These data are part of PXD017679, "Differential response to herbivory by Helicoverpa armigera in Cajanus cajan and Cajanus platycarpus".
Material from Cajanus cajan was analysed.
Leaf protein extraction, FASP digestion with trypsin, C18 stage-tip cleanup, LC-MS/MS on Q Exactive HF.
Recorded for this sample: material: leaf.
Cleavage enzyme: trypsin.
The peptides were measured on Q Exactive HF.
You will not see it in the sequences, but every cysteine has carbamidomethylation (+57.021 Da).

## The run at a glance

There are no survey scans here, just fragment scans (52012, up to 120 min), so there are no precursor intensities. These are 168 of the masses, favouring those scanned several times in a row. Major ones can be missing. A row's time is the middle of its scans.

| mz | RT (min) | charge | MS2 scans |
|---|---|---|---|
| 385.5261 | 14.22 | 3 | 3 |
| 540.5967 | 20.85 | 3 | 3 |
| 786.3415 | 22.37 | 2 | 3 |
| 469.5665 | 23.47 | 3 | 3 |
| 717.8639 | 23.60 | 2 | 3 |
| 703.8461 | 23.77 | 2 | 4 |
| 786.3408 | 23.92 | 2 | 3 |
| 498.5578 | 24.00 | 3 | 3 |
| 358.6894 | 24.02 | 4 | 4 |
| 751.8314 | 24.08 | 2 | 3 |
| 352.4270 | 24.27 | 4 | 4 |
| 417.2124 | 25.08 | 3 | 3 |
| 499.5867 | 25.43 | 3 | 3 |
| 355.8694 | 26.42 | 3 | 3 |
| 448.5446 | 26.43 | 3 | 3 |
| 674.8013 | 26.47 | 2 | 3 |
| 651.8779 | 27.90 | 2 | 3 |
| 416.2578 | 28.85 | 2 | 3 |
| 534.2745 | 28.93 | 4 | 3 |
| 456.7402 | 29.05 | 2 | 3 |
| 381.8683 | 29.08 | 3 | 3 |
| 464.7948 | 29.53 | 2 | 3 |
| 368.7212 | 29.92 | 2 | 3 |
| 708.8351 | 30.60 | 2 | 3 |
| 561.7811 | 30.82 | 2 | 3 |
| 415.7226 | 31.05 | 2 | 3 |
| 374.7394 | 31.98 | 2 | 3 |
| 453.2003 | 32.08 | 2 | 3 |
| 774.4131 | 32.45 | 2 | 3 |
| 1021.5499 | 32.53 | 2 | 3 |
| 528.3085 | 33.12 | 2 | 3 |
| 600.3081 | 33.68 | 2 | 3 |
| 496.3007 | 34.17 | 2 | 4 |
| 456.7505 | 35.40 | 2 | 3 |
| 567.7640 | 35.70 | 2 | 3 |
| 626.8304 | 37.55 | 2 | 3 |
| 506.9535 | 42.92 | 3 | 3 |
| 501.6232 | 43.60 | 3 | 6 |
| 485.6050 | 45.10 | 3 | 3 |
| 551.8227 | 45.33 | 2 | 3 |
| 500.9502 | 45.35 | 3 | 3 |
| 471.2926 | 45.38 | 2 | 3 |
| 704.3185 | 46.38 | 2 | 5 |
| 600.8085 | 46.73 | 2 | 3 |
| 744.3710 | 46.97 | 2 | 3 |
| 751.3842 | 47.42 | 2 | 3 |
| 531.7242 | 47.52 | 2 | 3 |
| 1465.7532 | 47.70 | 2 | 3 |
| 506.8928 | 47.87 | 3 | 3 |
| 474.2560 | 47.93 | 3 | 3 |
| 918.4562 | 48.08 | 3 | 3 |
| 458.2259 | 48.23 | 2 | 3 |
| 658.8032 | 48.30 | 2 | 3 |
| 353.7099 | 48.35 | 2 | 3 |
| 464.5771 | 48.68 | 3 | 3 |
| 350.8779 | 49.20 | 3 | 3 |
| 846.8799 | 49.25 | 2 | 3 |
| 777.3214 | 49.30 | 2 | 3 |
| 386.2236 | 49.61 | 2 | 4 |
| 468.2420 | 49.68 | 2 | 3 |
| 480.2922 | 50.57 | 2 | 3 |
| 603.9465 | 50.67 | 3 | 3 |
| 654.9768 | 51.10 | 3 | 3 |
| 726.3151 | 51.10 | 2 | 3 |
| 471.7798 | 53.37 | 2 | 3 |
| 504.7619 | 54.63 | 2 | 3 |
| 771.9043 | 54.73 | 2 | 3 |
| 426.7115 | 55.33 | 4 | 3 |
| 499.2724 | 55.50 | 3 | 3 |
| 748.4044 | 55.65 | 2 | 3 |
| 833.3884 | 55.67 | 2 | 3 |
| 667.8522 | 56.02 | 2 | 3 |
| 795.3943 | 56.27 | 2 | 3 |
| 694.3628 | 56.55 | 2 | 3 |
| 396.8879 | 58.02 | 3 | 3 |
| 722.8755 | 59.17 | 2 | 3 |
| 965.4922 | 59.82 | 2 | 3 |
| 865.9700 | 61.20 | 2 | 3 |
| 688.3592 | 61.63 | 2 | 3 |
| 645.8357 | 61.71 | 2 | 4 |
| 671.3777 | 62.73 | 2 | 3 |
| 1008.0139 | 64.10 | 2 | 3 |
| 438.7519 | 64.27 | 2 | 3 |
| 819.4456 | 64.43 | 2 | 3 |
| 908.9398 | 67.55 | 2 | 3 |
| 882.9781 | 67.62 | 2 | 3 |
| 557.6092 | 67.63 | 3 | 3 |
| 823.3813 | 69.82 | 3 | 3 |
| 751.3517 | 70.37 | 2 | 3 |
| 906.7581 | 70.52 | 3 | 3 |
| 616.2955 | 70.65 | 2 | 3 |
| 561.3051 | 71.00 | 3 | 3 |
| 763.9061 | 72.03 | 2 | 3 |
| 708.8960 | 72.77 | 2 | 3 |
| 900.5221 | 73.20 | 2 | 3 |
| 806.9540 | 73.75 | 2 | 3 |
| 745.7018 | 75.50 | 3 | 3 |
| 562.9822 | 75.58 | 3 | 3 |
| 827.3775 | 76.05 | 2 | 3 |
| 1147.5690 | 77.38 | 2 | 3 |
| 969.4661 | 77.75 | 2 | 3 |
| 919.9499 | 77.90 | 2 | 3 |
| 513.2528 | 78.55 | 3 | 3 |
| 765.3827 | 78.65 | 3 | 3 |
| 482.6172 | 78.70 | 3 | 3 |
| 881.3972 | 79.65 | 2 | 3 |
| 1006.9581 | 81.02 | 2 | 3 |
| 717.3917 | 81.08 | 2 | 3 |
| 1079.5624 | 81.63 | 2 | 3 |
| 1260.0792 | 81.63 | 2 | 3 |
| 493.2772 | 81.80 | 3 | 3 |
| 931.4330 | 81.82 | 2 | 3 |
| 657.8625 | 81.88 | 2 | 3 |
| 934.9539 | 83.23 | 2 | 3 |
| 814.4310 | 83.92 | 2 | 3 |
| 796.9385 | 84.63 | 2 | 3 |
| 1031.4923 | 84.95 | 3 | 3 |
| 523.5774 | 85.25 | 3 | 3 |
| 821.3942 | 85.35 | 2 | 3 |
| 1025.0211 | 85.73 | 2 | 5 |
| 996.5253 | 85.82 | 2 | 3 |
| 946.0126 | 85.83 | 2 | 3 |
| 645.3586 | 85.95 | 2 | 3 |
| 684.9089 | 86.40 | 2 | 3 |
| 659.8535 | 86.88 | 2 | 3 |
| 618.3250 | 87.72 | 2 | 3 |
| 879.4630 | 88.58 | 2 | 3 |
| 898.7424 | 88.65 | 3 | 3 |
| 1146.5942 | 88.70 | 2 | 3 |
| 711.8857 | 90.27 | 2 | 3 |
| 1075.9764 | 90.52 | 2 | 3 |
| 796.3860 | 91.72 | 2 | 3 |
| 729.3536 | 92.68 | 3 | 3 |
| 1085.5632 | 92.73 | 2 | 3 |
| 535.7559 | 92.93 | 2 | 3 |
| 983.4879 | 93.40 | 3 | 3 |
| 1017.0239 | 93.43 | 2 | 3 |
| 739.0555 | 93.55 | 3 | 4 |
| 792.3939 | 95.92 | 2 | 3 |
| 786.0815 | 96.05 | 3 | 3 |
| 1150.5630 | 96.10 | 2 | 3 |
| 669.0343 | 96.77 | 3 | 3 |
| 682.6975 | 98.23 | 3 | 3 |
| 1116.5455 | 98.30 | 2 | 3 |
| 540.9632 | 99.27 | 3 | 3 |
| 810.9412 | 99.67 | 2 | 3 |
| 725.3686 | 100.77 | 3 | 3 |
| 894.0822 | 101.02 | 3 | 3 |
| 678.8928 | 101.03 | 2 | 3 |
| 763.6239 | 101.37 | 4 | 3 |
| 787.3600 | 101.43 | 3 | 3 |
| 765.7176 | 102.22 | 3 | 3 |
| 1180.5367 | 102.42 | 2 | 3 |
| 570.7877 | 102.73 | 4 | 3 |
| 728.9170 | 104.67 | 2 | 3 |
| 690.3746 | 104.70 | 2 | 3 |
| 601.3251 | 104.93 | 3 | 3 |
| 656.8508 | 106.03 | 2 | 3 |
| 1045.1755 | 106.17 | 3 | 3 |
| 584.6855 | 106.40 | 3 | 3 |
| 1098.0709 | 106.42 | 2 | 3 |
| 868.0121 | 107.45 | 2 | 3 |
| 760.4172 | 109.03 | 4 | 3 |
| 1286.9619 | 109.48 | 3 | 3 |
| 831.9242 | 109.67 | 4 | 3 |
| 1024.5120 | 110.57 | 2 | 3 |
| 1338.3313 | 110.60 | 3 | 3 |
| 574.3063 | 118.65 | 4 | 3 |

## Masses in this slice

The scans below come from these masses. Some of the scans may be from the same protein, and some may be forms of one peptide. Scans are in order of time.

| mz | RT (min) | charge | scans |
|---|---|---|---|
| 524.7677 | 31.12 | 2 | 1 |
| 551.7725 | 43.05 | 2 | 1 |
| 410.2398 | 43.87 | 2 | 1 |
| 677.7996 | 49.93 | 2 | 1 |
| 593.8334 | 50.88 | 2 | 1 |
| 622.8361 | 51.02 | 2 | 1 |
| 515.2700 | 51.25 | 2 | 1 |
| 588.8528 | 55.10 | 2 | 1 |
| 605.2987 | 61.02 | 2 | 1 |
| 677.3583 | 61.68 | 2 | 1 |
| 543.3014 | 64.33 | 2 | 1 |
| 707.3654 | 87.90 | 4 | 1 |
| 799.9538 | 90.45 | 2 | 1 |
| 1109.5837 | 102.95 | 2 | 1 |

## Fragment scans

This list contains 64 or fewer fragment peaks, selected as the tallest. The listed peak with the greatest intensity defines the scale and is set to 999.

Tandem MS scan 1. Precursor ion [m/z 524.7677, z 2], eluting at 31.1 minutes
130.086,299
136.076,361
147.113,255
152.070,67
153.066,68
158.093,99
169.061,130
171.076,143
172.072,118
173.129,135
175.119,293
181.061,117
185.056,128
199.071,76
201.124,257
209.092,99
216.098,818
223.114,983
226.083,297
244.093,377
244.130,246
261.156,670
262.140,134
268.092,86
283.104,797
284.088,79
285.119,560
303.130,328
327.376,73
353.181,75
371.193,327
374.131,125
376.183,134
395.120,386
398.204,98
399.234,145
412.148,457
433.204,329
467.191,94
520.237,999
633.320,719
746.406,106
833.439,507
Likeliest peptide: TNSLISGDNK
Confidence: 99%
From: Neutral ceramidase (KK1_006148, A0A151U2L9)
Ions assigned: 130.086 = y1-17 | 147.113 = y1 | 173.129 = int(SL-28) | 199.071 = b2-17 | 201.124 = int(SL) | 216.098 = b2 | 244.130 = y2-17 | 261.156 = y2 | 285.119 = b3-18 | 303.130 = b3 | 374.131 = int(SGDN) | 376.183 = y3 | 398.204 = b4-18 | 433.204 = y4 | 520.237 = y5 | 633.320 = y6 | 746.406 = y7 | 833.439 = y8

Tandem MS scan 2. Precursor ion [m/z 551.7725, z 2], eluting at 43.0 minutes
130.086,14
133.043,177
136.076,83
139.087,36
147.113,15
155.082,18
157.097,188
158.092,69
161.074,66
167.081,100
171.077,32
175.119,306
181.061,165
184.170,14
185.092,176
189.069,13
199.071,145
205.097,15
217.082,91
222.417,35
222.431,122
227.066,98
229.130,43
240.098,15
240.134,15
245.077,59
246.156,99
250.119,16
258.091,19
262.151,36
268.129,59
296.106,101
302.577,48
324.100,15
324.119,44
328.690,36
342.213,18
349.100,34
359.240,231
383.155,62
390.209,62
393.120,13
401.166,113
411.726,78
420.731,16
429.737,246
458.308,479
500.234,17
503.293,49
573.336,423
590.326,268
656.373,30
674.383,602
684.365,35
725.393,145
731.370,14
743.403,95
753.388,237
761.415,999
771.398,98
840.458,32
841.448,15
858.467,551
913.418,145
Likeliest peptide: EDPSTDVLAR
Confidence: 99%
From: Uncharacterized protein (KK1_007601, A0A151U6L0)
Ions assigned: 157.097 = int(PS-28) | 158.092 = y1-17 | 167.081 = int(PS-18) | 175.119 = y1 | 185.092 = int(PS) | 217.082 = a2 | 227.066 = b2-18 | 229.130 = y2-17 | 245.077 = b2 | 246.156 = y2 | 324.119 = b3-18 | 328.690 = y6-18(2+) | 342.213 = y3-17 | 359.240 = y3 | 401.166 = int(DPST) | 420.731 = y8-18(2+) | 429.737 = y8(2+) | 458.308 = y4 | 500.234 = int(PSTDV) | 573.336 = y5 | 656.373 = y6-18 | 674.383 = y6 | 743.403 = y7-18 | 761.415 = y7 | 840.458 = y8-18 | 841.448 = y8-17 | 858.467 = y8
Likely interfering peptide: GMCYSLQSR [z=2] - 189.069 = b2 | 262.151 = y2 | 349.100 = b3 | 390.209 = y3 | 503.293 = y4 | 590.326 = y5 | 753.388 = y6 | 913.418 = y7

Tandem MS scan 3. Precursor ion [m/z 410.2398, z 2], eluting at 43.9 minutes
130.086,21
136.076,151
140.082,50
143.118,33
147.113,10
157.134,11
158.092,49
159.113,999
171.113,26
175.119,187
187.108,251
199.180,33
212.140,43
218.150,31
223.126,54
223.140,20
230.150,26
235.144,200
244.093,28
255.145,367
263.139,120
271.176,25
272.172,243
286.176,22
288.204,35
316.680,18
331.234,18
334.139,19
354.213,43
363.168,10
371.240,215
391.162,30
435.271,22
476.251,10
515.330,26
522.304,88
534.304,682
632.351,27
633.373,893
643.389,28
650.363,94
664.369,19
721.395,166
Likeliest peptide: SVVYVPR
Confidence: 99%
From: Uncharacterized protein (KK1_007601, A0A151U6L0)
Ions assigned: 136.076 = Imm-Y | 158.092 = y1-17 | 159.113 = a2 | 175.119 = y1 | 187.108 = b2 | 235.144 = int(VY-28) | 255.145 = y2-17 | 263.139 = int(VY) | 272.172 = y2 | 286.176 = b3 | 354.213 = y3-17 | 371.240 = y3 | 534.304 = y4 | 633.373 = y5

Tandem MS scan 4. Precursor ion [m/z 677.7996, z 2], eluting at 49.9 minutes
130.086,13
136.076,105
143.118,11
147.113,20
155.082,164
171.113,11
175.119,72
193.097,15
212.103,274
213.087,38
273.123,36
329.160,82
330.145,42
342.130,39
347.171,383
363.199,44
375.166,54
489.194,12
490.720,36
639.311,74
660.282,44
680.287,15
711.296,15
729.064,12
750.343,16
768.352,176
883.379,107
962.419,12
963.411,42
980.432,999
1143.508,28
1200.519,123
Likeliest peptide: GPGYPDEFESTR
Confidence: 99%
From: Neutral ceramidase (KK1_006148, A0A151U2L9)
Ions assigned: 136.076 = Imm-Y | 155.082 = b2 | 175.119 = y1 | 212.103 = b3 | 213.087 = int(PD) | 342.130 = int(PDE) | 347.171 = a4 | 363.199 = y3 | 375.166 = b4 | 490.720 = y8(2+) | 639.311 = y5 | 750.343 = y6-18 | 768.352 = y6 | 883.379 = y7 | 962.419 = y8-18 | 963.411 = y8-17 | 980.432 = y8 | 1200.519 = y10

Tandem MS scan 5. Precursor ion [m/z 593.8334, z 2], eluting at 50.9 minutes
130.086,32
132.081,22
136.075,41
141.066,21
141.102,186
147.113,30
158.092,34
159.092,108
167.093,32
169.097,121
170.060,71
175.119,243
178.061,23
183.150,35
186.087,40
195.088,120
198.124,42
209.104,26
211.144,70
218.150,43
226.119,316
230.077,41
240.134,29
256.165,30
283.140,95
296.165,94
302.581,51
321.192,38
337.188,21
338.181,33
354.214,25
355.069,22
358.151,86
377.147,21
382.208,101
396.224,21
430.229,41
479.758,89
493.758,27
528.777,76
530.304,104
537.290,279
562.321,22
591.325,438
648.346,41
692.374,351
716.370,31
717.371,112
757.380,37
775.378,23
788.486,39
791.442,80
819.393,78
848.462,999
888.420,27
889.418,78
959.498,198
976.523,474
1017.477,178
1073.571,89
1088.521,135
Likeliest peptide: IPQGVTPGVYR
Confidence: 99%
From: a variant or close relative of Neutral ceramidase (KK1_006148, A0A151U2L9)
Ions assigned: 136.075 = Imm-Y | 158.092 = y1-17 | 175.119 = y1 | 183.150 = a2 | 186.087 = int(QG) | 198.124 = int(PQ-28) | 211.144 = b2 | 226.119 = int(PQ) | 283.140 = int(PQG) | 296.165 = y5(2+) | 321.192 = b3-18 | 338.181 = y2 | 382.208 = int(PQGV) | 396.224 = b4 | 479.758 = y9-18(2+) | 528.777 = y10-17(2+) | 537.290 = y10(2+) | 591.325 = y5 | 692.374 = y6 | 791.442 = y7 | 848.462 = y8 | 959.498 = y9-17 | 976.523 = y9 | 1073.571 = y10

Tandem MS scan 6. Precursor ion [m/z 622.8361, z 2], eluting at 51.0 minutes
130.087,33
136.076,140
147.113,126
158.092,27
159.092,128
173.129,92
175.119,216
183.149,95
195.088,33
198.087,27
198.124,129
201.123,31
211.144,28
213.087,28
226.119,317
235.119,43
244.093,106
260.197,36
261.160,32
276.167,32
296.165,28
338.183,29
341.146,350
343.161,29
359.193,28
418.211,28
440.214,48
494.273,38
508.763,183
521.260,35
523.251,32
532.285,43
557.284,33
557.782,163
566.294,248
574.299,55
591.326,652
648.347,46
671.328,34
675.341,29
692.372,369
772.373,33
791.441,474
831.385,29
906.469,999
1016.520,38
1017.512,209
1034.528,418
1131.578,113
Likeliest peptide: IPQDVTPGVYR
Confidence: 99%
From: Neutral ceramidase (KK1_006148, A0A151U2L9)
Ions assigned: 136.076 = Imm-Y | 158.092 = y1-17 | 173.129 = int(VT-28) | 175.119 = y1 | 183.149 = a2 | 198.124 = int(PQ-28) | 201.123 = int(VT) | 211.144 = b2 | 226.119 = int(PQ) | 244.093 = int(QD) | 296.165 = y5(2+) | 338.183 = y2 | 341.146 = int(PQD) | 343.161 = int(QDV) | 440.214 = int(PQDV) | 494.273 = y4 | 508.763 = y9-18(2+) | 557.284 = y10-18(2+) | 557.782 = y10-17(2+) | 566.294 = y10(2+) | 574.299 = y5-17 | 591.326 = y5 | 675.341 = y6-17 | 692.372 = y6 | 791.441 = y7 | 906.469 = y8 | 1016.520 = y9-18 | 1034.528 = y9 | 1131.578 = y10

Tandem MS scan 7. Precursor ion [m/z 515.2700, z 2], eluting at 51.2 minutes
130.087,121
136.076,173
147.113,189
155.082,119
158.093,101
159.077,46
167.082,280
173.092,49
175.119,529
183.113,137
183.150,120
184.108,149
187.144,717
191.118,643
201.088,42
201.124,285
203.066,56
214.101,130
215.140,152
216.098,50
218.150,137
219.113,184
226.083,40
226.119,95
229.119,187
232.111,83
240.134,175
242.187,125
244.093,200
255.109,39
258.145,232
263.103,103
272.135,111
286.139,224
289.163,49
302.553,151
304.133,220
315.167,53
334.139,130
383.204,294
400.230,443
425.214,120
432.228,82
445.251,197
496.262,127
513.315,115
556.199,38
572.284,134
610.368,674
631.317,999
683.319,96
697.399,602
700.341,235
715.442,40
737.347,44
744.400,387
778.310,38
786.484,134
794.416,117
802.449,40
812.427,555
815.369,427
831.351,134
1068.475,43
Likeliest peptide: GDLLDAGVNR
Confidence: 98%
From: Neutral ceramidase (KK1_006148, A0A151U2L9)
Ions assigned: 158.093 = y1-17 | 175.119 = y1 | 244.093 = int(DAG) | 258.145 = a3 | 272.135 = y2-17 | 286.139 = b3 | 289.163 = y2 | 445.251 = y4 | 631.317 = y6 | 744.400 = y7
Likely interfering peptide: TLDQFYSR [z=2] - 215.140 = b2 | 425.214 = y3 | 572.284 = y4 | 700.341 = y5 | 815.369 = y6

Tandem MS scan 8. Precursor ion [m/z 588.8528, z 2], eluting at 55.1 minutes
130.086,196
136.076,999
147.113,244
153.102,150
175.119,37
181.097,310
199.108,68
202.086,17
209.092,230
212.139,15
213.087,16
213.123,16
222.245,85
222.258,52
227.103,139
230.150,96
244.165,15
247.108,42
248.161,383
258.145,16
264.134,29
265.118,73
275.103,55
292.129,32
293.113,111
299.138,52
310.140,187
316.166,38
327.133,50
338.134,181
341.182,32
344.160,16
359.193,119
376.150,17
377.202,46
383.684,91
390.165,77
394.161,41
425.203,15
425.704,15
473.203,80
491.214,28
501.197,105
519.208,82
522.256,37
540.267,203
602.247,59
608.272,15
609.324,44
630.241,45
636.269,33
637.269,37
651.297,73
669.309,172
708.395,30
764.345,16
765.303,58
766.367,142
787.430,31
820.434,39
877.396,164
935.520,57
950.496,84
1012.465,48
Likeliest peptide: LKNLVYGLEK
Confidence: 60%
From: Uncharacterized protein (KK1_007601, A0A151U6L0), if the peptide is right
Ions assigned: 130.086 = y1-17 | 136.076 = Imm-Y | 147.113 = y1 | 258.145 = y2-18 | 609.324 = y5 | 708.395 = y6 | 935.520 = y8

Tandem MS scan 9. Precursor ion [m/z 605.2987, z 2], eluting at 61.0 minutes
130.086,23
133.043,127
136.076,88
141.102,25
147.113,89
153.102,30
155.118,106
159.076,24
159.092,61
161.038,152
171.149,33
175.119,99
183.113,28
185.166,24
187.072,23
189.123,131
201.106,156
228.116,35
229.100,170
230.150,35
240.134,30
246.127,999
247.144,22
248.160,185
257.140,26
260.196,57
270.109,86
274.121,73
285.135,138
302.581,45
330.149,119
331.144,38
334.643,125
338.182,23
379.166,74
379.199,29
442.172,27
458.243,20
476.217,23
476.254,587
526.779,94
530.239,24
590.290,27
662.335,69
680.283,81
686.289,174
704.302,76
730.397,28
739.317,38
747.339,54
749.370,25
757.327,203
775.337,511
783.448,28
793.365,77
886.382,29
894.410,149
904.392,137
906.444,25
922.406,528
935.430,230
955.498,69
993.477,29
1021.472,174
Likeliest peptide: HFTGSSSAFVVA
Confidence: 90%
From: Neutral ceramidase (KK1_006148, A0A151U2L9)
Ions assigned: 189.123 = y2 | 257.140 = a2 | 285.135 = b2 | 379.166 = b8-18(2+) | 530.239 = b5 | 686.289 = b7-18 | 704.302 = b7 | 747.339 = a8 | 757.327 = b8-18 | 775.337 = b8 | 894.410 = a9 | 904.392 = b9-18 | 922.406 = b9 | 993.477 = a10 | 1021.472 = b10
Likely interfering peptide: CIGESWPMTK [z=2] - 147.113 = y1 | 248.160 = y2 | 274.121 = b2 | 331.144 = b3 | 379.199 = y3 | 476.254 = y4 | 662.335 = y5 | 749.370 = y6 | 935.430 = y8

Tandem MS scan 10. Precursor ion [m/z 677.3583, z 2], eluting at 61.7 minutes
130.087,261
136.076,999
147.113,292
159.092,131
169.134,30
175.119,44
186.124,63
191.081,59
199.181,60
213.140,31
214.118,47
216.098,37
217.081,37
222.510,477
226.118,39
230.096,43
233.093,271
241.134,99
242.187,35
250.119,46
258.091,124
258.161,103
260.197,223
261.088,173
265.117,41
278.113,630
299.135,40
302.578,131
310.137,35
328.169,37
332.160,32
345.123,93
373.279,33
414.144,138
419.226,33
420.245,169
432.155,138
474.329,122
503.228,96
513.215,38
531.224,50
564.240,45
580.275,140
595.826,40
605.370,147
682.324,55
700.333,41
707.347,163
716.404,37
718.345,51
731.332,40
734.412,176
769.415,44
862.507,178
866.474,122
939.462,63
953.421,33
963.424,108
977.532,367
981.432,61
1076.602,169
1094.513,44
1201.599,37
Likeliest peptide: YNVDKEMTLLK
Confidence: 99%
From: Neutral ceramidase (KK1_006148, A0A151U2L9)
Ions assigned: 130.087 = y1-17 | 136.076 = Imm-Y | 147.113 = y1 | 186.124 = int(NV-28) | 214.118 = int(NV) | 242.187 = y2-18 | 250.119 = a2 | 260.197 = y2 | 261.088 = b2-17 | 278.113 = b2 | 373.279 = y3 | 474.329 = y4 | 595.826 = y10(2+) | 605.370 = y5 | 716.404 = y6-18 | 731.332 = b6-18 | 734.412 = y6 | 862.507 = y7 | 963.424 = b8-18 | 977.532 = y8 | 981.432 = b8 | 1076.602 = y9 | 1094.513 = b9

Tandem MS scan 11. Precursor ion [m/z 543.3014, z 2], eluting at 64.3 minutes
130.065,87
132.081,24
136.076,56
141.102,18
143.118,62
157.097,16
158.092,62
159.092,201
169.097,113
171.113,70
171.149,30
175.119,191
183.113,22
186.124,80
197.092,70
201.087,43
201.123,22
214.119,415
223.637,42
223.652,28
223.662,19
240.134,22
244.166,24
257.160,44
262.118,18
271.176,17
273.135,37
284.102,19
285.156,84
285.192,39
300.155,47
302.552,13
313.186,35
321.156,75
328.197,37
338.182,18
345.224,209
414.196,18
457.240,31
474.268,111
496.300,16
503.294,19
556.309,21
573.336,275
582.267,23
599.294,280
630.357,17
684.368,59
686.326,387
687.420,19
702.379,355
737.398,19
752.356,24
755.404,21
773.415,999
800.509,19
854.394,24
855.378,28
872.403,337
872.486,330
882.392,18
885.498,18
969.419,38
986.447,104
Likeliest peptide: GGVVAEVEGLR
Confidence: 99%
From: Small ribosomal subunit protein bS1c (KK1_025545, A0A151SCV5)
Ions assigned: 143.118 = int(VA-28) | 157.097 = int(GV) | 158.092 = y1-17 | 171.113 = int(VA) | 175.119 = y1 | 186.124 = a3 | 201.087 = int(AE) | 214.119 = b3 | 271.176 = y2-17 | 285.192 = a4 | 300.155 = int(VAE) | 313.186 = b4 | 328.197 = y3-17 | 345.224 = y3 | 457.240 = y4-17 | 474.268 = y4 | 556.309 = y5-17 | 573.336 = y5 | 684.368 = y6-18 | 702.379 = y6 | 755.404 = y7-18 | 773.415 = y7 | 872.486 = y8

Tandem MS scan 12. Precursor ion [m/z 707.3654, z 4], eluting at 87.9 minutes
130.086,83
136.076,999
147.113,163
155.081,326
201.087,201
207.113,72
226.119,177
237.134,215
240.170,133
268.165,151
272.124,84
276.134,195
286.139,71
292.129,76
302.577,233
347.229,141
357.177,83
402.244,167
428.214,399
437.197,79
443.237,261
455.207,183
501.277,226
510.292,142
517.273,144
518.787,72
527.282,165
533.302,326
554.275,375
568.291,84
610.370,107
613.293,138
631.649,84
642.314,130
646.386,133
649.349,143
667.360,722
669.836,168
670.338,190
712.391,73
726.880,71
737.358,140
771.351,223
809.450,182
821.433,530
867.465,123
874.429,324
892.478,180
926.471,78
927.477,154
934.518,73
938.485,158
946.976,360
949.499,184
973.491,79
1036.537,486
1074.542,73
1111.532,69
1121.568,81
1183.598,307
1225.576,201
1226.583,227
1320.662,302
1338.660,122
Likeliest peptide: VHSMVLPGLPSSTTVHFSGPGEVYSIK
Confidence: 99%
From: Uncharacterized protein (KK1_007601, A0A151U6L0)
Ions assigned: 130.086 = y1-17 | 136.076 = Imm-Y | 147.113 = y1 | 155.081 = int(PG) | 237.134 = b2 | 268.165 = int(LPG) | 272.124 = int(PSS) | 286.139 = int(GEV) | 292.129 = int(FSG) | 347.229 = y3 | 437.197 = b4-18 | 455.207 = b4 | 510.292 = y4 | 554.275 = b5 | 631.649 = y18(3+) | 649.349 = b6-18 | 667.360 = b6 | 821.433 = b8 | 892.478 = y8 | 934.518 = b9 | 946.976 = y18(2+) | 949.499 = y9 | 1036.537 = y10 | 1183.598 = y11 | 1320.662 = y12

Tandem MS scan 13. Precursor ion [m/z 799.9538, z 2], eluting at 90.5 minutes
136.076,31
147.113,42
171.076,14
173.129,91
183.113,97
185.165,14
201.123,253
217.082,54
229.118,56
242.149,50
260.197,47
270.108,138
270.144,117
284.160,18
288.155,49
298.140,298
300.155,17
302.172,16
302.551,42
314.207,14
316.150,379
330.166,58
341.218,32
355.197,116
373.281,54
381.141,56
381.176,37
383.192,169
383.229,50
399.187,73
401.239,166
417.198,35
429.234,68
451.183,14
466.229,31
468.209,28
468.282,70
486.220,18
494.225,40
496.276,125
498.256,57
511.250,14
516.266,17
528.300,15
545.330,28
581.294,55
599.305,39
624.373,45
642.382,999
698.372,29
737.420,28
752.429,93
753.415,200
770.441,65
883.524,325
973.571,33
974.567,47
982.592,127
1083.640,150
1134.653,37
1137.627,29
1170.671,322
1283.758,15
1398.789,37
Likeliest peptide: VTDISTVLQPGDILK
Confidence: 99%
From: Small ribosomal subunit protein bS1c (KK1_025545, A0A151SCV5)
Ions assigned: 147.113 = y1 | 173.129 = a2 | 183.113 = b2-18 | 201.123 = b2 | 217.082 = int(TD) | 229.118 = int(DI) | 242.149 = int(LQ) | 260.197 = y2 | 270.108 = int(PGD) | 284.160 = int(IST-18) | 288.155 = a3 | 298.140 = b3-18 | 302.172 = int(IST) | 314.207 = int(TVL) | 316.150 = b3 | 330.166 = int(TDI) | 341.218 = int(VLQ) | 373.281 = y3 | 383.192 = int(PGDI) | 401.239 = a4 | 417.198 = int(TDIS) | 429.234 = b4 | 496.276 = int(PGDIL) | 498.256 = b5-18 | 516.266 = b5 | 528.300 = y5-17 | 545.330 = y5 | 599.305 = b6-18 | 624.373 = y6-18 | 642.382 = y6 | 698.372 = b7-18 | 752.429 = y7-18 | 753.415 = y7-17 | 770.441 = y7 | 883.524 = y8 | 982.592 = y9 | 1083.640 = y10 | 1170.671 = y11 | 1283.758 = y12 | 1398.789 = y13

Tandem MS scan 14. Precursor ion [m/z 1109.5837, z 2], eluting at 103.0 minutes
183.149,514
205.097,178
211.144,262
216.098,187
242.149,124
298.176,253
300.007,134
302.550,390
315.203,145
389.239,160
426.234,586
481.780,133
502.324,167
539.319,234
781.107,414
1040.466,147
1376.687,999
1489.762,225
Likeliest peptide: GFVPLSQISTNTNVEELLEK
Confidence: 90%
From: Small ribosomal subunit protein bS1c (KK1_025545, A0A151SCV5)
Ions assigned: 205.097 = b2 | 298.176 = int(PLS) | 389.239 = y3 | 426.234 = int(PLSQ) | 502.324 = y4 | 539.319 = int(PLSQI) | 1376.687 = y12 | 1489.762 = y13

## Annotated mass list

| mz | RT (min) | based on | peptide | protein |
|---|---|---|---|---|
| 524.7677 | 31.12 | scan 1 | TNSLISGDNK | Neutral ceramidase (A0A151U2L9) |
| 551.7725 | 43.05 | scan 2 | EDPSTDVLAR | Uncharacterized protein (A0A151U6L0) |
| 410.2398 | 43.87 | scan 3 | SVVYVPR | Uncharacterized protein (A0A151U6L0) |
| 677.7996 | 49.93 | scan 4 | GPGYPDEFESTR | Neutral ceramidase (A0A151U2L9) |
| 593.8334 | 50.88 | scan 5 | IPQGVTPGVYR | a variant or close relative of Neutral ceramidase (A0A151U2L9) |
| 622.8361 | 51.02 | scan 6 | IPQDVTPGVYR | Neutral ceramidase (A0A151U2L9) |
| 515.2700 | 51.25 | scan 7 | GDLLDAGVNR | Neutral ceramidase (A0A151U2L9) |
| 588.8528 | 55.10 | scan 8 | LKNLVYGLEK (uncertain) | Uncharacterized protein (A0A151U6L0), if the peptide is right |
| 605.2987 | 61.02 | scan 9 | HFTGSSSAFVVA | Neutral ceramidase (A0A151U2L9) |
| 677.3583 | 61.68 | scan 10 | YNVDKEMTLLK | Neutral ceramidase (A0A151U2L9) |
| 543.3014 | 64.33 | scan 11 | GGVVAEVEGLR | Small ribosomal subunit protein bS1c (A0A151SCV5) |
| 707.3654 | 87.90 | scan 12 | VHSMVLPGLPSSTTVHFSGPGEVYSIK | Uncharacterized protein (A0A151U6L0) |
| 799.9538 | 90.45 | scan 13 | VTDISTVLQPGDILK | Small ribosomal subunit protein bS1c (A0A151SCV5) |
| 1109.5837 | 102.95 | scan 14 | GFVPLSQISTNTNVEELLEK | Small ribosomal subunit protein bS1c (A0A151SCV5) |

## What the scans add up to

- Scans 1, 4, 5, 6, 7, 9 and 10: 7 peptides of Neutral ceramidase (KK1_006148, A0A151U2L9) or of its close relatives.
- Scans 2, 3 and 12: 3 peptides of Uncharacterized protein (KK1_007601, A0A151U6L0). These scans cover residues 135-141, 222-231 and 241-267 of its 301 residues. Scan 8 may belong here too.
- Scans 11, 13 and 14: 3 peptides of Small ribosomal subunit protein bS1c (KK1_025545, A0A151SCV5). These scans cover residues 197-227 and 297-311 of its 410 residues.